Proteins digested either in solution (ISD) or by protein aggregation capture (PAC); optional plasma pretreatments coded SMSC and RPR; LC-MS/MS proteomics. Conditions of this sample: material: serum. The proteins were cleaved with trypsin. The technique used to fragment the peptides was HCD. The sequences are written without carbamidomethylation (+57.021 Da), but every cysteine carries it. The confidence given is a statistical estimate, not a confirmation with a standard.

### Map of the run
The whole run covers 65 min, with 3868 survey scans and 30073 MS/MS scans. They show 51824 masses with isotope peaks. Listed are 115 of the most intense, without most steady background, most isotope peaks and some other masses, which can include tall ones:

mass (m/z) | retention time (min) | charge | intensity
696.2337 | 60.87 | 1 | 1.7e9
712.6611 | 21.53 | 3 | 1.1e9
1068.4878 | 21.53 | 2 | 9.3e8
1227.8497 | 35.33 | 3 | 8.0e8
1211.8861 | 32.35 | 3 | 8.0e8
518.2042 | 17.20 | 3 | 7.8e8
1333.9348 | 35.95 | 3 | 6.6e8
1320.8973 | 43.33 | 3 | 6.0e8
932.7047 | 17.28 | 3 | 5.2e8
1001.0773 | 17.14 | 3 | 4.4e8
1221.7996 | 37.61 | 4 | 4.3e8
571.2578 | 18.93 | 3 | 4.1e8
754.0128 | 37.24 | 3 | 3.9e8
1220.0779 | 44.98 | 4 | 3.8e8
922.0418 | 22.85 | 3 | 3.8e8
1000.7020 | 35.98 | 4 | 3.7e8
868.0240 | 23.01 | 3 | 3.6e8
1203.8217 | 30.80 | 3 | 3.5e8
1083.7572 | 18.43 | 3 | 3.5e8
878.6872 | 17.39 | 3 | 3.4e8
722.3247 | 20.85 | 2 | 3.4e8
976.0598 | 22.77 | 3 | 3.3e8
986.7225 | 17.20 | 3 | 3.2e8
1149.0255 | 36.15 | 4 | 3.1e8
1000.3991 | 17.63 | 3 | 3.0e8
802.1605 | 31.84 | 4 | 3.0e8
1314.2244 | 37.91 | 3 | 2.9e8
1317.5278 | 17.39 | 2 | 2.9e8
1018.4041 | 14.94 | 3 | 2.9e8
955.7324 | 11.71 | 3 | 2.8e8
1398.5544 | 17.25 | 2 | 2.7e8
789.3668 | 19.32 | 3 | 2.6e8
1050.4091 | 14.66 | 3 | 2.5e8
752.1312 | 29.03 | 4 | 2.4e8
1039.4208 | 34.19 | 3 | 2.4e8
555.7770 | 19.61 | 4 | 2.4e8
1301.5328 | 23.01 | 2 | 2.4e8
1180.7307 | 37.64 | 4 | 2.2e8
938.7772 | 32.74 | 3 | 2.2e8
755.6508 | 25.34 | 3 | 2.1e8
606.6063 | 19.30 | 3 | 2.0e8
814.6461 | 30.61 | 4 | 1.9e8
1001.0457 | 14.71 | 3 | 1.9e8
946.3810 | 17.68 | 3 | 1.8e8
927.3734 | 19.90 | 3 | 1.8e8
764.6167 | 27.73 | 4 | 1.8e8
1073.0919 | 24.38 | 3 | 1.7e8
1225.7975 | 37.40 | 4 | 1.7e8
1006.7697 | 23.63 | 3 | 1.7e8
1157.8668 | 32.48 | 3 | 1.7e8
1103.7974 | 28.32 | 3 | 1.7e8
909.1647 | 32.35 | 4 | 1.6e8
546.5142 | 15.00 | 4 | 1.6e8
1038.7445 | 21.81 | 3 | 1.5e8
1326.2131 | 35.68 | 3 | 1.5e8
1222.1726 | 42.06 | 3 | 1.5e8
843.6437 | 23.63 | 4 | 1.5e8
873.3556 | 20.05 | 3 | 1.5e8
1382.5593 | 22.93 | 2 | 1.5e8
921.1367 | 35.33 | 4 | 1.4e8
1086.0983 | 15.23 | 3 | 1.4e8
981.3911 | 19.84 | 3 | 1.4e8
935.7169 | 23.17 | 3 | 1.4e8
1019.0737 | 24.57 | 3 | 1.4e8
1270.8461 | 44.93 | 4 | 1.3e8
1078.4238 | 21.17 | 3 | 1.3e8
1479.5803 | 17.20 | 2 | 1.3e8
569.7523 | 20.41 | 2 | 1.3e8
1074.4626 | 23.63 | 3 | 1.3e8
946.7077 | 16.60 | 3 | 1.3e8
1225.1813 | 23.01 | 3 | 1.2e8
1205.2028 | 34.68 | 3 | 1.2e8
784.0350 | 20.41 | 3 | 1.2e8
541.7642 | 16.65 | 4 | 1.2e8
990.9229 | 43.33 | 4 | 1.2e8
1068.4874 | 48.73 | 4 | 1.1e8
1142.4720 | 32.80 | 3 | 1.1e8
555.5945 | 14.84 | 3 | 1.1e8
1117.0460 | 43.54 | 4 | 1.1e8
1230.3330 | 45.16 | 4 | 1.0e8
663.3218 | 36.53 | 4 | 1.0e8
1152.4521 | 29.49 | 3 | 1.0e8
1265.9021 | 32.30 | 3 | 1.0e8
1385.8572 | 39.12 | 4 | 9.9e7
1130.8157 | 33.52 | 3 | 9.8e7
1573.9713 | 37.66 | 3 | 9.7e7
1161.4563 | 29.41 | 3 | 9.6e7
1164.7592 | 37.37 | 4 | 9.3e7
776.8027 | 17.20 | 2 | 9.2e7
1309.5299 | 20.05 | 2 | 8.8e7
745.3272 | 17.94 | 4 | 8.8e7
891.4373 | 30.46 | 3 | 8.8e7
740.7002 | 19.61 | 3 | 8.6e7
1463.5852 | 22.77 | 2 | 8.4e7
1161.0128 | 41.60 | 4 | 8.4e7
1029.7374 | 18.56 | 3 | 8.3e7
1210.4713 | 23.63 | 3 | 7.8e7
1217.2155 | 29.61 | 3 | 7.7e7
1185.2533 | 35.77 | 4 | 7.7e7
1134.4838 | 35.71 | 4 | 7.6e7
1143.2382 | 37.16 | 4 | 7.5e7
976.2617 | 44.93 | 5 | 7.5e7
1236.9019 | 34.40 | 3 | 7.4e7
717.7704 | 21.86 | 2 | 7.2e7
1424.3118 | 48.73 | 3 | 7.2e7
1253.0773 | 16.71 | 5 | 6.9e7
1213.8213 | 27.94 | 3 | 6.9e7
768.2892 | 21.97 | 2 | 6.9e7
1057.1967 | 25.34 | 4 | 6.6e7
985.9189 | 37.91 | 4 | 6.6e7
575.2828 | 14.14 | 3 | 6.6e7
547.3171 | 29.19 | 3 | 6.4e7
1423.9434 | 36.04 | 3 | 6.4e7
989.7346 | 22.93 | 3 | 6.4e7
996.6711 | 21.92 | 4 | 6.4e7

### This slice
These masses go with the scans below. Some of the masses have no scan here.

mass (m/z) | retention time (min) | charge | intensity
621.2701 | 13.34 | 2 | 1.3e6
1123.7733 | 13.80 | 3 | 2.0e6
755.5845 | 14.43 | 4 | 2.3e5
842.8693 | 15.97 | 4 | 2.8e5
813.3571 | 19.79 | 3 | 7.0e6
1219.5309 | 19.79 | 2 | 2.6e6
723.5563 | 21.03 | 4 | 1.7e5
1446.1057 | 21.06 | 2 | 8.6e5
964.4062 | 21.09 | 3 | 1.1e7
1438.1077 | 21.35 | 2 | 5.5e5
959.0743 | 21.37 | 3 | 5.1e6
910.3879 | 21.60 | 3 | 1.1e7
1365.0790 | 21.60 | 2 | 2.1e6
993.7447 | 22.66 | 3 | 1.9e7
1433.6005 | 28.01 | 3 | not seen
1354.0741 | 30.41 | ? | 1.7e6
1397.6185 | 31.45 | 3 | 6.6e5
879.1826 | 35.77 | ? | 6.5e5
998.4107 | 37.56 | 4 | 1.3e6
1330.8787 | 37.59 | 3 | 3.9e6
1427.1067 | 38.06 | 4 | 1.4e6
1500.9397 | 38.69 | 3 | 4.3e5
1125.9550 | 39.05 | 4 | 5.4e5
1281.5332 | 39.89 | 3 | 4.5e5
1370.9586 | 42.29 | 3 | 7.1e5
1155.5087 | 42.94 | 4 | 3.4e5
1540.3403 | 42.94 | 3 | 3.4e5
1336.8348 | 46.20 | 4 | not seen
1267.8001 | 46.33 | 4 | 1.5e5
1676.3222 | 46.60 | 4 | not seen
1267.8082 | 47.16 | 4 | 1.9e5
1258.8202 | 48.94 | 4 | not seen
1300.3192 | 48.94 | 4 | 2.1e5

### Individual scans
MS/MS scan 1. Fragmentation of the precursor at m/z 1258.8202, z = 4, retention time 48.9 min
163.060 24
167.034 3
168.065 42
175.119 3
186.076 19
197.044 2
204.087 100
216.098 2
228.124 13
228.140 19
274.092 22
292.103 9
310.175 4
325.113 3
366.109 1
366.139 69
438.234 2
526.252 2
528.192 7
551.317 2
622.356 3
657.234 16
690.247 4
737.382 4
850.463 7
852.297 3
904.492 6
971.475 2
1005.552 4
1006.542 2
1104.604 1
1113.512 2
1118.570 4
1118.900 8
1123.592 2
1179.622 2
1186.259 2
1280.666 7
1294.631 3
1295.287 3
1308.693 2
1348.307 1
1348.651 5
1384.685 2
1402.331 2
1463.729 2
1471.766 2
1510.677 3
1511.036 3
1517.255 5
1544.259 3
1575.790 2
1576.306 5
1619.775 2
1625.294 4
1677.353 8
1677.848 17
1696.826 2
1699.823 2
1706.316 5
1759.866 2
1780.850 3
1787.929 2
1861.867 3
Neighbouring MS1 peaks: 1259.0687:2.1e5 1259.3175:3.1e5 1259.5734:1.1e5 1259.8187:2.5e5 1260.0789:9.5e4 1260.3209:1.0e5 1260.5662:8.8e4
Peak assignments: 175.119 y1; 904.492 y8; 1005.552 y9; 1104.604 y10; 1308.693 y12; 1471.766 y13; 168.065 HexNAc-2H2O oxonium; 186.076 HexNAc-H2O oxonium; 204.087 HexNAc oxonium; 366.139 HexHexNAc oxonium; 528.192 Hex2HexNAc oxonium; 1517.255 Y1++; 1699.823 Y3++; 1780.850 Y4++; 1861.867 Y5++; 216.098 int(SQ)
Sequence: ANLSSQALQMSLDYGFVTPLTSMSIR, glycosylated (about 2200 Da of glycan, composition uncertain), taking the precursor as the M+2 isotope peak
Match probability: 90%

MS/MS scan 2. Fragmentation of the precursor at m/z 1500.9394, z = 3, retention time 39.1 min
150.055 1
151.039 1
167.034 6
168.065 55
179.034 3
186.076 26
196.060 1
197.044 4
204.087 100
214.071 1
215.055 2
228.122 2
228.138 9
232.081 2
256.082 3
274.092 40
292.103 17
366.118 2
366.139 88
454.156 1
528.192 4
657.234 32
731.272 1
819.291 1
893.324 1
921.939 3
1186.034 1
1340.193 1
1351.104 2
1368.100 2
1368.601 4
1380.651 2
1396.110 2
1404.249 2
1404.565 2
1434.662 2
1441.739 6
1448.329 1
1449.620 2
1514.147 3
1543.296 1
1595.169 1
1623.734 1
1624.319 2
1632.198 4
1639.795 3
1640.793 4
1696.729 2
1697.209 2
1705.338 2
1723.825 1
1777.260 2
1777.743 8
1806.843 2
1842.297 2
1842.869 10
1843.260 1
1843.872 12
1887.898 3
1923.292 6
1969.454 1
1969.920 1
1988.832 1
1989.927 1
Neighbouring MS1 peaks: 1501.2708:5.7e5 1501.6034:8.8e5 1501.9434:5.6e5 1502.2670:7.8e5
Peak assignments: -
Sequence: not identified

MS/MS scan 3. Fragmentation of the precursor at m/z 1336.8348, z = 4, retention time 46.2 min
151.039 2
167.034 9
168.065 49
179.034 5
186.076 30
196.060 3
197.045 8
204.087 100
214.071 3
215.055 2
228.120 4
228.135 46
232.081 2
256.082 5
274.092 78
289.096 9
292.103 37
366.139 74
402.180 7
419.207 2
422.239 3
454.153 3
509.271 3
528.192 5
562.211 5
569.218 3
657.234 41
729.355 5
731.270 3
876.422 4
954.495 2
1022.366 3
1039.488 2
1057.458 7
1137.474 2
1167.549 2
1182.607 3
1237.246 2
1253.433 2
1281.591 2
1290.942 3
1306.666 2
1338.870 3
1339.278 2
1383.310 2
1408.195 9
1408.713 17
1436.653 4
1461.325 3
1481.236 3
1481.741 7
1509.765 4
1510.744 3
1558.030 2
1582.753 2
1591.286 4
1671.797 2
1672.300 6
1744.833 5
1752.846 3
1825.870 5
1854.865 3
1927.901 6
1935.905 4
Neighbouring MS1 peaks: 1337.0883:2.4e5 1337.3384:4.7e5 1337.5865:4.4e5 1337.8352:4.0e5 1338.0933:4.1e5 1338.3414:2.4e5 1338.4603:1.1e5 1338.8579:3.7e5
Peak assignments: -
Sequence: unassigned

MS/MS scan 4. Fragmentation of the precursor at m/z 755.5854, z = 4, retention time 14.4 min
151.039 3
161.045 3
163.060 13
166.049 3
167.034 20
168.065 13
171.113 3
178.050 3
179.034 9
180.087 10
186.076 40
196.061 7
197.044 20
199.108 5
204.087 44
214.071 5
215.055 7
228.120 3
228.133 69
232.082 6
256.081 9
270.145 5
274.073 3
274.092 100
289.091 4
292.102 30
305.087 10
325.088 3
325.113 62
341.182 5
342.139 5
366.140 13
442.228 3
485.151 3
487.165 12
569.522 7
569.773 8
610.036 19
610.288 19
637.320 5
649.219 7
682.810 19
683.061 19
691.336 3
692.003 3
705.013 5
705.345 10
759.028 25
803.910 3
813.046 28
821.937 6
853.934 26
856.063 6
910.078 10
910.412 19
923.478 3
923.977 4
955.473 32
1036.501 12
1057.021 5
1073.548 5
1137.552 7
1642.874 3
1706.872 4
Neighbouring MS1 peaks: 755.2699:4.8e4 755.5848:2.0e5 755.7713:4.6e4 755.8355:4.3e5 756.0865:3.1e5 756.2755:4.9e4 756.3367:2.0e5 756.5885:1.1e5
Peak assignments: -
Sequence: unassigned

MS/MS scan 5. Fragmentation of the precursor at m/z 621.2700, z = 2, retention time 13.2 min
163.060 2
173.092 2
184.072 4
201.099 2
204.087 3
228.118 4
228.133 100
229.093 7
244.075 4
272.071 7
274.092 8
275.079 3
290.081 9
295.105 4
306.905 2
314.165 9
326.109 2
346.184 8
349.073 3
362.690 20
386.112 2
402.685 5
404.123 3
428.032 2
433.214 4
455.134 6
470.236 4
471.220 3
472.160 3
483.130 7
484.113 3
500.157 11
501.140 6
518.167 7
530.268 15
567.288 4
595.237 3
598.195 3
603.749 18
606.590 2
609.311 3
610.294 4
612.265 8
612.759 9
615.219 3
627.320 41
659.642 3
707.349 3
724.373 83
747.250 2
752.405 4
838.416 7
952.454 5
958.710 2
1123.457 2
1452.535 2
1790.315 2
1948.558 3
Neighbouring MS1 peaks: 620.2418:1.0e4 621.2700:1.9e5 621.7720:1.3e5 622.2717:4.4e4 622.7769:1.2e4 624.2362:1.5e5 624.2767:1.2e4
Peak assignments: 346.184 y4; 433.214 y5; 530.268 y6; 627.320 y7; 314.165 y7++; 724.373 y8; 362.690 y8++; 838.416 y9; 952.454 y10; 290.081 b2; 404.123 b3; 518.167 b4; 615.219 b5; 609.311 y7-H2O; 610.294 y7-NH3; 707.349 y8-NH3; 272.071 b2-H2O; 386.112 b3-H2O; 500.157 b4-H2O; 501.140 b4-NH3; 598.195 b5-NH3; 612.265 precursor-H2O++; 612.759 precursor-NH3++; 201.099 int(NN-CO); 229.093 int(NN); 275.079 int(CN)
Sequence: ECNNPPPSGGGR
Match probability: 99%

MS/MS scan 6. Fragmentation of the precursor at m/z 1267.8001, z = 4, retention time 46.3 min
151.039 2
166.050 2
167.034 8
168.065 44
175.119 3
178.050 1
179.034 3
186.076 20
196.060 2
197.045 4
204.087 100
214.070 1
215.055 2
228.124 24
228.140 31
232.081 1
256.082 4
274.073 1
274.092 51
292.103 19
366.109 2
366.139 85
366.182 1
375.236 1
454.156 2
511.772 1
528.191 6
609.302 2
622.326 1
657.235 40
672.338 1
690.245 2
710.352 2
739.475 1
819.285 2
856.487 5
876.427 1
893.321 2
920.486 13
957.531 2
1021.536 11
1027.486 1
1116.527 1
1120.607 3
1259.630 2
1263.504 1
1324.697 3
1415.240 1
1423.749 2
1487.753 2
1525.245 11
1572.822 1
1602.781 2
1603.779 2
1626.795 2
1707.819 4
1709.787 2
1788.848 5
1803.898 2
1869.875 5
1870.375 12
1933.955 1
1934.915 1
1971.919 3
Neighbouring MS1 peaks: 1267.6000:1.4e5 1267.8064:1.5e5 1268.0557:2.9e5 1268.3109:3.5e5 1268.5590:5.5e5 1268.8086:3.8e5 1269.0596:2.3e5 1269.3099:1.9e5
Peak assignments: 175.119 y1; 375.236 y3; 609.302 y5; 710.352 y6; 920.486 y8; 1021.536 y9; 1120.607 y10; 1324.697 y12; 1487.753 y13; 1602.781 y14; 1933.955 y17; 672.338 b7; 856.487 y8-CH4SO; 1027.486 b10-NH3; 1709.787 b16-NH3; 168.065 HexNAc-2H2O oxonium; 186.076 HexNAc-H2O oxonium; 204.087 HexNAc oxonium; 274.092 NeuAc-H2O oxonium; 292.103 NeuAc oxonium; 366.139 HexHexNAc oxonium; 528.191 Hex2HexNAc oxonium; 657.235 HexHexNAcNeuAc oxonium; 1525.245 Y1++; 1626.795 Y2++; 1707.819 Y3++; 1788.848 Y4++; 1869.875 Y5++; 1603.779 y14 M+1; 1870.375 Y5++ M+1
Sequence: ANLSSQALQMSLDYGFVTPLTSM(+15.99)SIR plus an N-glycan near 2222 Da; its composition is open
Match probability: 90%

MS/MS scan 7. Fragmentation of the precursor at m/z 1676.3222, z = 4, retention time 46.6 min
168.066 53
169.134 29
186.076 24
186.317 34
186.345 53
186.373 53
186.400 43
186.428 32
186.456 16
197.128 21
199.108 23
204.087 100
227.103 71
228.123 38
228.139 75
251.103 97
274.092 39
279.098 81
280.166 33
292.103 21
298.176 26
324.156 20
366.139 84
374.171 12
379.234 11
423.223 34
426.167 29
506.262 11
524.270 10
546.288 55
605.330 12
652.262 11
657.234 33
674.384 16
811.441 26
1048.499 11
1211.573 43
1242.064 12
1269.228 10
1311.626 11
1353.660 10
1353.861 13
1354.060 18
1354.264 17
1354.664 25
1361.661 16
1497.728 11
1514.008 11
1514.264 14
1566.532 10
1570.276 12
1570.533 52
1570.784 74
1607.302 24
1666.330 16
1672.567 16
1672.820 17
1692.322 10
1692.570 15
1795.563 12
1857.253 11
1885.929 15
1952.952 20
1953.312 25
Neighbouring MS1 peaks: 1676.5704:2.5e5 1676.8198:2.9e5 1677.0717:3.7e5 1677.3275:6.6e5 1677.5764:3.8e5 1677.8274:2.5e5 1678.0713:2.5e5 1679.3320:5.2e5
Peak assignments: -
Sequence: no confident match

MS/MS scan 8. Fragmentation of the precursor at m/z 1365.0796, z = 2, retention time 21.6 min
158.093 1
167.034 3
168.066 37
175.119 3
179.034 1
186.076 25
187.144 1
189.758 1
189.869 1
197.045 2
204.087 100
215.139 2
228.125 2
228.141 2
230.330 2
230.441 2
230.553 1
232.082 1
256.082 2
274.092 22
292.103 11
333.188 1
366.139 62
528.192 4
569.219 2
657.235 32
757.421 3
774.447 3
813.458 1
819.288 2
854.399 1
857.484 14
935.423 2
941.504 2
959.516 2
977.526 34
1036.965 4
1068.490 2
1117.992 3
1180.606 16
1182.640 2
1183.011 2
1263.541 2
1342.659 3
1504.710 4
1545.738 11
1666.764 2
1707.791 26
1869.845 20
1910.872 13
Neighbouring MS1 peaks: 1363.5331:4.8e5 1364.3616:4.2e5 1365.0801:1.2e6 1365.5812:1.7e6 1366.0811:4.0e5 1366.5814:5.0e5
Peak assignments: 175.119 y1; 333.188 y3; 215.139 b2; 158.093 y1-NH3; 187.144 a2; 168.066 HexNAc-2H2O oxonium; 186.076 HexNAc-H2O oxonium; 204.087 HexNAc oxonium; 274.092 NeuAc-H2O oxonium; 292.103 NeuAc oxonium; 366.139 HexHexNAc oxonium; 528.192 Hex2HexNAc oxonium; 657.235 HexHexNAcNeuAc oxonium; 774.447 Y0; 977.526 Y1; 1180.606 Y2; 1342.659 Y3; 1504.710 Y4; 1666.764 Y5
Sequence: TLLN(+1954.70)ASR
Match probability: 90%

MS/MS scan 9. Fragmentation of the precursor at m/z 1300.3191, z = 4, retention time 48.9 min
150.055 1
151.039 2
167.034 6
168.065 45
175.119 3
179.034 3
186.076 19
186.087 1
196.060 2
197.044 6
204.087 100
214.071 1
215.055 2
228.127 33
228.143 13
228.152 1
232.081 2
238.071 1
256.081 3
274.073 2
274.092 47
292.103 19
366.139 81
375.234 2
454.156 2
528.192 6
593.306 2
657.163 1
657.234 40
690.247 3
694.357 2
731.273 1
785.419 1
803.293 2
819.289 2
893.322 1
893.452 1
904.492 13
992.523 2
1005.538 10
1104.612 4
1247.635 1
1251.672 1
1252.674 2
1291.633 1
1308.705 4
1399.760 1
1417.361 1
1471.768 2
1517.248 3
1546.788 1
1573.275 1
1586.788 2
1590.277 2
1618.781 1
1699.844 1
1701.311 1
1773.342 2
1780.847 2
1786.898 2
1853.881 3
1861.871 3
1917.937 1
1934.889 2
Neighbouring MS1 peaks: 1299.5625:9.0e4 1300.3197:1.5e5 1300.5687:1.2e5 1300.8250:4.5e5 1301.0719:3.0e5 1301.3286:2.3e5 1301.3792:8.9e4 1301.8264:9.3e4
Peak assignments: 175.119 y1; 375.234 y3; 593.306 y5; 694.357 y6; 904.492 y8; 1005.538 y9; 1104.612 y10; 1251.672 y11; 1308.705 y12; 1471.768 y13; 1586.788 y14; 1699.844 y15; 1786.898 y16; 1917.937 y17; 186.087 b2; 785.419 b8; 168.065 HexNAc-2H2O oxonium; 186.076 HexNAc-H2O oxonium; 204.087 HexNAc oxonium; 274.092 NeuAc-H2O oxonium; 292.103 NeuAc oxonium; 366.139 HexHexNAc oxonium; 528.192 Hex2HexNAc oxonium; 657.234 HexHexNAcNeuAc oxonium; 1517.248 Y1++; 1590.277 Y1+Fuc++; 1618.781 Y2++; 1780.847 Y4++; 1861.871 Y5++; 1252.674 y11 M+1
Sequence: ANLSSQALQMSLDYGFVTPLTSMSIR with an N-glycan of about 2368 Da, composition not settled
Match probability: 90%

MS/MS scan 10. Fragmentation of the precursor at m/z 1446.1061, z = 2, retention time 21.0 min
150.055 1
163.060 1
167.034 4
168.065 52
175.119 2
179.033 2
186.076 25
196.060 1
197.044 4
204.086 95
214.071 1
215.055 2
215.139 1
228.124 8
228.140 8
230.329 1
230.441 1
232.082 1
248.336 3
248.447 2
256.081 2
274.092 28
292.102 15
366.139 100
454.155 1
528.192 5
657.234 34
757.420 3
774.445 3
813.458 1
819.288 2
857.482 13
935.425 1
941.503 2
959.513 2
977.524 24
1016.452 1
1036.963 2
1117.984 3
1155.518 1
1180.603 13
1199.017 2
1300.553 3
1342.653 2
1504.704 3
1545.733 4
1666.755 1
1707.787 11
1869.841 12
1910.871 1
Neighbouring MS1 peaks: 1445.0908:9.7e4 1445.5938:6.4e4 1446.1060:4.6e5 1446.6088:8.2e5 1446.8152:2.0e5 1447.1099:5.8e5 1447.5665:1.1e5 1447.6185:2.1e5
Peak assignments: 175.119 y1; 215.139 b2; 168.065 HexNAc-2H2O oxonium; 186.076 HexNAc-H2O oxonium; 204.086 HexNAc oxonium; 274.092 NeuAc-H2O oxonium; 292.102 NeuAc oxonium; 366.139 HexHexNAc oxonium; 528.192 Hex2HexNAc oxonium; 657.234 HexHexNAcNeuAc oxonium; 774.445 Y0; 977.524 Y1; 1180.603 Y2; 1342.653 Y3; 1504.704 Y4; 1666.755 Y5
Sequence: TLLN(+2116.76)ASR
Match probability: 90%

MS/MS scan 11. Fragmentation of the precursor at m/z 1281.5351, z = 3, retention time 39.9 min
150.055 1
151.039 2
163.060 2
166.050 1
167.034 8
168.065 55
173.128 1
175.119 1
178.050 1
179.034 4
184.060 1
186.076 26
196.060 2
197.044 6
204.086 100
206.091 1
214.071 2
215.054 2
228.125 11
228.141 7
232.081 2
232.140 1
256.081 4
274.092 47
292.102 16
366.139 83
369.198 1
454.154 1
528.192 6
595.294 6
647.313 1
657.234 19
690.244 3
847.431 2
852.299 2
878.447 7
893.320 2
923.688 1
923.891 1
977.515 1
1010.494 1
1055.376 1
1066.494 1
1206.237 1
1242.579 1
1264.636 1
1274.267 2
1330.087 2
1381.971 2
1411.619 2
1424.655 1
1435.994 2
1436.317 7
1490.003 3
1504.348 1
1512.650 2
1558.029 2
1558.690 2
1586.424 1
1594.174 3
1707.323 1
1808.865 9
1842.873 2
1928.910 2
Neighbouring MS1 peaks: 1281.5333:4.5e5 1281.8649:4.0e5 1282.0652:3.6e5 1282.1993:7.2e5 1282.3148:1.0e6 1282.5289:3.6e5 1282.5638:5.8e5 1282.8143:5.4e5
Peak assignments: 647.313 y5; 847.431 y7; 1010.494 y8; 168.065 HexNAc-2H2O oxonium; 186.076 HexNAc-H2O oxonium; 204.086 HexNAc oxonium; 274.092 NeuAc-H2O oxonium; 292.102 NeuAc oxonium; 366.139 HexHexNAc oxonium; 528.192 Hex2HexNAc oxonium; 657.234 HexHexNAcNeuAc oxonium; 1066.494 Y1++; 1330.087 Y4++; 1928.910 Y0
Sequence: N(+1913.68)LTDFAEQYSIQDWAK
Match probability: 90%

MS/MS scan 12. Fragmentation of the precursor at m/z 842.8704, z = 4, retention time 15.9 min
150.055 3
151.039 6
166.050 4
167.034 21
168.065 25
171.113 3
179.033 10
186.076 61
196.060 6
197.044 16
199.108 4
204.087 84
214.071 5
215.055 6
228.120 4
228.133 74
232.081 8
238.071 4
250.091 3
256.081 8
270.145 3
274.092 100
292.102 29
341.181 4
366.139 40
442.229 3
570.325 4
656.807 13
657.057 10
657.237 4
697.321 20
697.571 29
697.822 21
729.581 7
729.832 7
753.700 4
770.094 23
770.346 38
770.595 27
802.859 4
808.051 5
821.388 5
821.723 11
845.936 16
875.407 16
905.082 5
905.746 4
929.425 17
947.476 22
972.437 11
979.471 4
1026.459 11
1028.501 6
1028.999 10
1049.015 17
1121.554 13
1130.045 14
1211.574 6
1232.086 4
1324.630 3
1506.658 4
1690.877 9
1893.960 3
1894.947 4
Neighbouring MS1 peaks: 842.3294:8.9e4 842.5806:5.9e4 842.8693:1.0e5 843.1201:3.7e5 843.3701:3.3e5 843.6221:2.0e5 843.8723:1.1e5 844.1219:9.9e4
Peak assignments: 1121.554 y10; 199.108 b2; 270.145 b3; 341.181 b4; 442.229 b5; 570.325 b6; 1028.501 b10; 171.113 a2; 168.065 HexNAc-2H2O oxonium; 186.076 HexNAc-H2O oxonium; 204.087 HexNAc oxonium; 274.092 NeuAc-H2O oxonium; 292.102 NeuAc oxonium; 366.139 HexHexNAc oxonium; 657.237 HexHexNAcNeuAc oxonium; 845.936 Y0++; 947.476 Y1++; 1690.877 Y0; 1893.960 Y1
Sequence: TPAATKPEMTTTAKDK + O-linked sugar of composition HexNAc3Hex3NeuAc2 (+1677.587 Da) (site open)
Match probability: 90%

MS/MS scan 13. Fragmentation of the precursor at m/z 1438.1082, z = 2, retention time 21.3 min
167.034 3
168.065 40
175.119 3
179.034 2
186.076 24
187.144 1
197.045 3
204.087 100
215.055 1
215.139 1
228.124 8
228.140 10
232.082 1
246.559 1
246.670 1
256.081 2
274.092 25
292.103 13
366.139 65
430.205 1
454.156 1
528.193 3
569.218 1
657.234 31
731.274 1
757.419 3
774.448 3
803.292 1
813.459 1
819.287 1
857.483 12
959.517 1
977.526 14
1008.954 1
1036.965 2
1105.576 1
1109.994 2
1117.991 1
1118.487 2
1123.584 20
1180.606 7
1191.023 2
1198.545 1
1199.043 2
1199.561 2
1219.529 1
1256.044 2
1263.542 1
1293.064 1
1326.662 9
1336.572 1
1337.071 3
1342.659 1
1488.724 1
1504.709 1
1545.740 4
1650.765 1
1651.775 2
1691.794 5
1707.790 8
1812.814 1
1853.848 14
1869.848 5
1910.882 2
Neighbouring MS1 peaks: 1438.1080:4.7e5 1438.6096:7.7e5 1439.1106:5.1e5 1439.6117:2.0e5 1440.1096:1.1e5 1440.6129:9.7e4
Peak assignments: 175.119 y1; 215.139 b2; 430.205 y4-NH3; 187.144 a2; 168.065 HexNAc-2H2O oxonium; 186.076 HexNAc-H2O oxonium; 204.087 HexNAc oxonium; 274.092 NeuAc-H2O oxonium; 292.103 NeuAc oxonium; 366.139 HexHexNAc oxonium; 528.193 Hex2HexNAc oxonium; 657.234 HexHexNAcNeuAc oxonium; 774.448 Y0; 977.526 Y1; 1123.584 Y1+Fuc; 1180.606 Y2; 1326.662 Y2+Fuc; 1342.659 Y3; 1504.709 Y4
Sequence: TLLN(+2100.76)ASR
Match probability: 90%

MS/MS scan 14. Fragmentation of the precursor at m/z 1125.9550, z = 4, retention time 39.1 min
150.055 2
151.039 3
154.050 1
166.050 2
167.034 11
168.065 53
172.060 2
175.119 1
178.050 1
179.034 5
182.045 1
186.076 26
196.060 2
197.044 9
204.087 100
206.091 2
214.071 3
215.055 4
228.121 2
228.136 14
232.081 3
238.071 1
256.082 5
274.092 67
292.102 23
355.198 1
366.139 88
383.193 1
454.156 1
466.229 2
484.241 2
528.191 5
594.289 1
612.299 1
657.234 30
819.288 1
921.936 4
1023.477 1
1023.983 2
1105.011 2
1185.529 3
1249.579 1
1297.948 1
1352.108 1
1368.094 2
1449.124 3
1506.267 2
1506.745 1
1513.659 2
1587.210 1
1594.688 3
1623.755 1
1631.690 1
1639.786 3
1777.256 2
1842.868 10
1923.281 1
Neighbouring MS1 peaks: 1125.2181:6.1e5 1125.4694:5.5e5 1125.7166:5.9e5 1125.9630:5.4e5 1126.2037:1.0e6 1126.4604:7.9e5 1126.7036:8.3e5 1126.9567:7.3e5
Peak assignments: -
Sequence: not identified

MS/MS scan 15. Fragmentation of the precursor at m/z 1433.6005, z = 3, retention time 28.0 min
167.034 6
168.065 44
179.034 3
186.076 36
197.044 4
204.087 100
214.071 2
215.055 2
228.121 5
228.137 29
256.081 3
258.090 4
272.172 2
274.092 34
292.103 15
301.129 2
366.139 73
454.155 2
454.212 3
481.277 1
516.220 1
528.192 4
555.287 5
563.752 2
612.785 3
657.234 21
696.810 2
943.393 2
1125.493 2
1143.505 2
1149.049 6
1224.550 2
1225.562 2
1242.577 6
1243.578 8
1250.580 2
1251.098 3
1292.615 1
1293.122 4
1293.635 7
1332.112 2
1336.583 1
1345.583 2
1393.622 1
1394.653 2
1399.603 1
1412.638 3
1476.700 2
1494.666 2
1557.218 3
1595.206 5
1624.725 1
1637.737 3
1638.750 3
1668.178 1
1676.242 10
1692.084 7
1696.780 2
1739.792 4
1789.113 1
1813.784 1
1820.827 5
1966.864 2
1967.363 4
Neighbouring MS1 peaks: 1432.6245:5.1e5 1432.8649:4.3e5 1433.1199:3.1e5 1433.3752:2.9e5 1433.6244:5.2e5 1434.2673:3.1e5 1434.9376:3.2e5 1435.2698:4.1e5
Peak assignments: -
Sequence: not identified

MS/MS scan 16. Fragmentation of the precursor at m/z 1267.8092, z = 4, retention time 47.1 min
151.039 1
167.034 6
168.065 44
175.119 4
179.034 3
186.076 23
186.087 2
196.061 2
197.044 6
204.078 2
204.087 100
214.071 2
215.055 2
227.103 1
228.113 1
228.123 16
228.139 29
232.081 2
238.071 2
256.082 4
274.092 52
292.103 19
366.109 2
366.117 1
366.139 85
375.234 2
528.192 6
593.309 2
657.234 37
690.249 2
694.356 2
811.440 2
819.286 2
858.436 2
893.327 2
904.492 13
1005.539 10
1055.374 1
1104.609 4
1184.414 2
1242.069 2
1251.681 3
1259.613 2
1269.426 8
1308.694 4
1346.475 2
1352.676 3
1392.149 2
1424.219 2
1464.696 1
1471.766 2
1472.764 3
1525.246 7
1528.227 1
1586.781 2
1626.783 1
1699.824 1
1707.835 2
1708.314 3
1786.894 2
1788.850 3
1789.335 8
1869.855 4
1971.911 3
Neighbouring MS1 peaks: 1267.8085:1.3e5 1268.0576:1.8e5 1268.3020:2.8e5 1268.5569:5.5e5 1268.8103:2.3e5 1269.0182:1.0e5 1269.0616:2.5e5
Peak assignments: 175.119 y1; 375.234 y3; 593.309 y5; 694.356 y6; 904.492 y8; 1005.539 y9; 1104.609 y10; 1251.681 y11; 1308.694 y12; 1471.766 y13; 1586.781 y14; 1786.894 y16; 186.087 b2; 168.065 HexNAc-2H2O oxonium; 186.076 HexNAc-H2O oxonium; 204.087 HexNAc oxonium; 274.092 NeuAc-H2O oxonium; 292.103 NeuAc oxonium; 366.139 HexHexNAc oxonium; 528.192 Hex2HexNAc oxonium; 657.234 HexHexNAcNeuAc oxonium; 1525.246 Y1++; 1626.783 Y2++; 1699.824 Y2+Fuc++; 1707.835 Y3++; 1788.850 Y4++; 1869.855 Y5++; 1472.764 y13 M+1
Sequence: ANLSSQALQM(+15.99)SLDYGFVTPLTSMSIR, glycosylated (about 2222 Da of glycan, composition uncertain)
Match probability: 90%

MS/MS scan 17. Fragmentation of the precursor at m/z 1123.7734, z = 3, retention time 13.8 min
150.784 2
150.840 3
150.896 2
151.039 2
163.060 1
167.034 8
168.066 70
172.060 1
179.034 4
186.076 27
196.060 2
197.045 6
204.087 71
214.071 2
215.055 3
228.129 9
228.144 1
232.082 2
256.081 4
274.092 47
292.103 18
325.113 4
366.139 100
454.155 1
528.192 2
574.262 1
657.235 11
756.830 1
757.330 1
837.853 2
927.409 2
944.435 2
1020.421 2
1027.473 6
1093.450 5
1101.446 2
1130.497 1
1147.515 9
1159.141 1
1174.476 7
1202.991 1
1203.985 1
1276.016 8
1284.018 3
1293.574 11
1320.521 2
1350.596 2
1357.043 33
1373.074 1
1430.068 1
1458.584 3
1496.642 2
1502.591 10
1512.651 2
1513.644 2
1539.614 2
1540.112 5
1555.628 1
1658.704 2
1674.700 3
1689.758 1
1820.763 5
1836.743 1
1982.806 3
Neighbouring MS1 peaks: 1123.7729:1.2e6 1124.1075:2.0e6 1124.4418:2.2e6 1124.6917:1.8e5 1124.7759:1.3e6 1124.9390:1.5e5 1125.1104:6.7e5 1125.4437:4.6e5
Peak assignments: -
Sequence: unassigned

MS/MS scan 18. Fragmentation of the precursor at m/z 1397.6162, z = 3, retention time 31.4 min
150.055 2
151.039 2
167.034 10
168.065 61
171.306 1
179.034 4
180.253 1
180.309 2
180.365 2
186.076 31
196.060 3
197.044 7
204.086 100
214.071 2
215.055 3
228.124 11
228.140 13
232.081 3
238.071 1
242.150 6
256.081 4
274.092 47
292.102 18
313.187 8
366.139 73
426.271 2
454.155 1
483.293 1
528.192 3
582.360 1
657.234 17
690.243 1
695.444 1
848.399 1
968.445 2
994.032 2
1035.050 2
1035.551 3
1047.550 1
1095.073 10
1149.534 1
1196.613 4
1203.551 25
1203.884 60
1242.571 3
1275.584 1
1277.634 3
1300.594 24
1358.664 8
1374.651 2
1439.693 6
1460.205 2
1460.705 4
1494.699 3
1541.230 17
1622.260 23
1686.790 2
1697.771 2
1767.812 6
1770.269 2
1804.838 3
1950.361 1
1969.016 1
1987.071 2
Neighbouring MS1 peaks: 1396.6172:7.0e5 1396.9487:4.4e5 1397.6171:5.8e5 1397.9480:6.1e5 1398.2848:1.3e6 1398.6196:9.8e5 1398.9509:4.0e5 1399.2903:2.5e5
Peak assignments: 242.150 b2; 313.187 b3; 426.271 b4; 695.444 b7; 168.065 HexNAc-2H2O oxonium; 186.076 HexNAc-H2O oxonium; 204.086 HexNAc oxonium; 274.092 NeuAc-H2O oxonium; 292.102 NeuAc oxonium; 366.139 HexHexNAc oxonium; 528.192 Hex2HexNAc oxonium; 657.234 HexHexNAcNeuAc oxonium; 1095.073 Y1++; 1196.613 Y2++; 1277.634 Y3++; 1358.664 Y4++; 1439.693 Y5++
Sequence: LQAILGVPWKDKN(+2204.77)CTSR
Match probability: 90%

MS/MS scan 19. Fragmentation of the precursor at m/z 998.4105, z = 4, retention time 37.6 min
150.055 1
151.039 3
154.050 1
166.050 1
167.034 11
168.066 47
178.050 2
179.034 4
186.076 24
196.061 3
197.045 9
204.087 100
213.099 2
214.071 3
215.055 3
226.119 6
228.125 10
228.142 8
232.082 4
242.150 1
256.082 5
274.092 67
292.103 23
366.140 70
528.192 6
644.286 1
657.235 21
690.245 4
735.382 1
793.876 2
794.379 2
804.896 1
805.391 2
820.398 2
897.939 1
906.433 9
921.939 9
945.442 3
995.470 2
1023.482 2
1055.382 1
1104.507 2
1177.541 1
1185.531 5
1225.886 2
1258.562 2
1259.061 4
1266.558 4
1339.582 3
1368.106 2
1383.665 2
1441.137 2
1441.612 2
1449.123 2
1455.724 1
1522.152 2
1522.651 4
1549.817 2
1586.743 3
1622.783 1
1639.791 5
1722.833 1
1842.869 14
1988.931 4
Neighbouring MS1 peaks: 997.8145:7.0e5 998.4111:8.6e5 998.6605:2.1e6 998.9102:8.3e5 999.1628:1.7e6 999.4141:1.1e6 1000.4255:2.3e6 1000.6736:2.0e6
Peak assignments: -
Sequence: no confident match

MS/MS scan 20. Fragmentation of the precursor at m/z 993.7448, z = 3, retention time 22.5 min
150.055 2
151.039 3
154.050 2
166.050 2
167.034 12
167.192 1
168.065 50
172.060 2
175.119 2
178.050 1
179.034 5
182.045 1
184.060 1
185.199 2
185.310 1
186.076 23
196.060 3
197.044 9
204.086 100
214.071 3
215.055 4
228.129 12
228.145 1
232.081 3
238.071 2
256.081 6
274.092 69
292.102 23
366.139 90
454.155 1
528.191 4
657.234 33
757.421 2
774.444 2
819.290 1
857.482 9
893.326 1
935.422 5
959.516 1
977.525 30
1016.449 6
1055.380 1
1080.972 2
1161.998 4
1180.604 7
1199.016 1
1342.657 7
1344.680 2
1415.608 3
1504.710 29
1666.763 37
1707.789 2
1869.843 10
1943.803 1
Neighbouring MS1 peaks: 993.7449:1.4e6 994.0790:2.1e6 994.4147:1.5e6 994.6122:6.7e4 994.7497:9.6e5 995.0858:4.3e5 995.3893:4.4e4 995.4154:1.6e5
Peak assignments: -
Sequence: unassigned

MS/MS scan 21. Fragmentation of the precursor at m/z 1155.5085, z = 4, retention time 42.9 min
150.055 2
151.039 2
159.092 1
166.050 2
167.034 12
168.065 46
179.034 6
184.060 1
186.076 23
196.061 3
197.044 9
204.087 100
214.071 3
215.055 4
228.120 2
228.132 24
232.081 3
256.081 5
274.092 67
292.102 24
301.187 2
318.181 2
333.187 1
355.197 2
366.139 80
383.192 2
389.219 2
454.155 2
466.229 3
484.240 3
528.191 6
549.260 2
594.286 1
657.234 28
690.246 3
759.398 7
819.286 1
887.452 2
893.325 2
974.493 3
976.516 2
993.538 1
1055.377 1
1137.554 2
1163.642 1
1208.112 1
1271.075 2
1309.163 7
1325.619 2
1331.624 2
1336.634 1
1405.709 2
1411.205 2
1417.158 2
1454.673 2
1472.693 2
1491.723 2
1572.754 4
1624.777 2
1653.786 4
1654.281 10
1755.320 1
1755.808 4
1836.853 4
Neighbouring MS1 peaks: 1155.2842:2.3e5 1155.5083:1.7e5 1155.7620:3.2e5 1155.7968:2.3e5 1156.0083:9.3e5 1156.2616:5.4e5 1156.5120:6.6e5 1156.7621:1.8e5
Peak assignments: 333.187 y3; 549.260 y5; 759.398 y7; 887.452 y8; 974.493 y9; 1137.554 y10; 318.181 b3; 389.219 b4; 993.538 b9; 1163.642 b11; 976.516 b9-NH3; 168.065 HexNAc-2H2O oxonium; 186.076 HexNAc-H2O oxonium; 204.087 HexNAc oxonium; 274.092 NeuAc-H2O oxonium; 292.102 NeuAc oxonium; 366.139 HexHexNAc oxonium; 528.191 Hex2HexNAc oxonium; 657.234 HexHexNAcNeuAc oxonium; 1309.163 Y1++; 1491.723 Y3++; 1572.754 Y4++; 1653.786 Y5++; 1654.281 Y5++ M+1
Sequence: GFLALYQTVAVN(+2204.77)YSQPISEASR
Match probability: 90%

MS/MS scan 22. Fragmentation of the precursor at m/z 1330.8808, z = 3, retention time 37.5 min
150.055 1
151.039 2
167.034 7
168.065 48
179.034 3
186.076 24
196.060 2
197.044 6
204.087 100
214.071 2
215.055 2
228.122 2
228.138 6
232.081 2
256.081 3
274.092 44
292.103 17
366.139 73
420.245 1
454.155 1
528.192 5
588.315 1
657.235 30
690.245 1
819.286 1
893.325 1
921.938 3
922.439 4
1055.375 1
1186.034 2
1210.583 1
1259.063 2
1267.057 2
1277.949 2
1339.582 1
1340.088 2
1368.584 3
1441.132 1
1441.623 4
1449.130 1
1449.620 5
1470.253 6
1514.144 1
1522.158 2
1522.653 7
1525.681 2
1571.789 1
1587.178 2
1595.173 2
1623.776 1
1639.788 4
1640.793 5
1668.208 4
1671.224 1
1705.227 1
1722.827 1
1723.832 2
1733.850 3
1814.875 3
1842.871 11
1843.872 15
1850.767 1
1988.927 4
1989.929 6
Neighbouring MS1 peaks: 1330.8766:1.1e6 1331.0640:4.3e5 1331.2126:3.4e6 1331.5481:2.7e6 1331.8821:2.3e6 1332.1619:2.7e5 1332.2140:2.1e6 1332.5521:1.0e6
Peak assignments: -
Sequence: none found

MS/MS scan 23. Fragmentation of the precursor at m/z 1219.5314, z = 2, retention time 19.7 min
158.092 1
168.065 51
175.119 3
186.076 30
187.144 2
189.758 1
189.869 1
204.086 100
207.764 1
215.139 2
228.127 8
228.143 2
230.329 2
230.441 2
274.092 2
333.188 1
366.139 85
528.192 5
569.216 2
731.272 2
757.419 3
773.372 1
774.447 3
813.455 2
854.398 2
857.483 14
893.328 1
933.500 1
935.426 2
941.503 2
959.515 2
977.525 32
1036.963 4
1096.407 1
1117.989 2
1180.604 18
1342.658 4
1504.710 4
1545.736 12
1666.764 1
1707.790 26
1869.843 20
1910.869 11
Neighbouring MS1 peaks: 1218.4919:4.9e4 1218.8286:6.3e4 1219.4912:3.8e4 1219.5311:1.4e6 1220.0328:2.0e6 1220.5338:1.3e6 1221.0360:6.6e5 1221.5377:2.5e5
Peak assignments: 175.119 y1; 333.188 y3; 215.139 b2; 158.092 y1-NH3; 187.144 a2; 168.065 HexNAc-2H2O oxonium; 186.076 HexNAc-H2O oxonium; 204.086 HexNAc oxonium; 366.139 HexHexNAc oxonium; 528.192 Hex2HexNAc oxonium; 774.447 Y0; 977.525 Y1; 1180.604 Y2; 1342.658 Y3; 1504.710 Y4; 1666.764 Y5
Sequence: TLLN(+1663.61)ASR
Match probability: 90%

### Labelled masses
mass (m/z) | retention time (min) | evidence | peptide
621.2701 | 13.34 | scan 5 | ECNNPPPSGGGR
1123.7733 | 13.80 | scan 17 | unlabelled
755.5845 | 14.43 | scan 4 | unlabelled
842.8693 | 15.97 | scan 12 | TPAATKPEMTTTAKDK, carrying O-linked sugar of composition HexNAc3Hex3NeuAc2 (+1677.587 Da) at an undetermined site
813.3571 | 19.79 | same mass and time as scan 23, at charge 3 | TLLN(+1663.61)ASR
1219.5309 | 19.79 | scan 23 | TLLN(+1663.61)ASR
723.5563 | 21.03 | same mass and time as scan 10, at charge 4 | TLLN(+2116.76)ASR
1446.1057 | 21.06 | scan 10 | TLLN(+2116.76)ASR
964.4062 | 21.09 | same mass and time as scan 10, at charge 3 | TLLN(+2116.76)ASR
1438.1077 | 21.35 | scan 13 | TLLN(+2100.76)ASR
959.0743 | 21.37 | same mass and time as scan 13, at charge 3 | TLLN(+2100.76)ASR
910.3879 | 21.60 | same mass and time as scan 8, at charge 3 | TLLN(+1954.70)ASR
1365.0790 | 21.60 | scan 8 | TLLN(+1954.70)ASR
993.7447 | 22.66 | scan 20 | unlabelled
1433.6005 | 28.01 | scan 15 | unlabelled
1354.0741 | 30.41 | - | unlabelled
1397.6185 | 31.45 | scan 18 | LQAILGVPWKDKN(+2204.77)CTSR
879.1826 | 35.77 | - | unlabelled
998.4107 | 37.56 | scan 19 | unlabelled
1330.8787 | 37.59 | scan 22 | unlabelled
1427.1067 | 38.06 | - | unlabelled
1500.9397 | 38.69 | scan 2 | unlabelled
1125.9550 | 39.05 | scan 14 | unlabelled
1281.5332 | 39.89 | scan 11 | N(+1913.68)LTDFAEQYSIQDWAK
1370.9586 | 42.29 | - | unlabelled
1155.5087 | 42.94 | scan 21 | GFLALYQTVAVN(+2204.77)YSQPISEASR
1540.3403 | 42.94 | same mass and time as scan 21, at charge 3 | GFLALYQTVAVN(+2204.77)YSQPISEASR
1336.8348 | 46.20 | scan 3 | unlabelled
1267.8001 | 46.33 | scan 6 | ANLSSQALQMSLDYGFVTPLTSM(+15.99)SIR, glycosylated (about 2222 Da of glycan, composition uncertain)
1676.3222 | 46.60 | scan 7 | unlabelled
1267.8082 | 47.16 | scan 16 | ANLSSQALQM(+15.99)SLDYGFVTPLTSMSIR with an N-glycan of about 2222 Da, composition not settled
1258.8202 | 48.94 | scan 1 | ANLSSQALQMSLDYGFVTPLTSMSIR plus an N-glycan near 2200 Da; its composition is open, taking the precursor as the M+2 isotope peak
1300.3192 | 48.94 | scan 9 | ANLSSQALQMSLDYGFVTPLTSMSIR carrying about 2368 Da of N-glycan of unsettled composition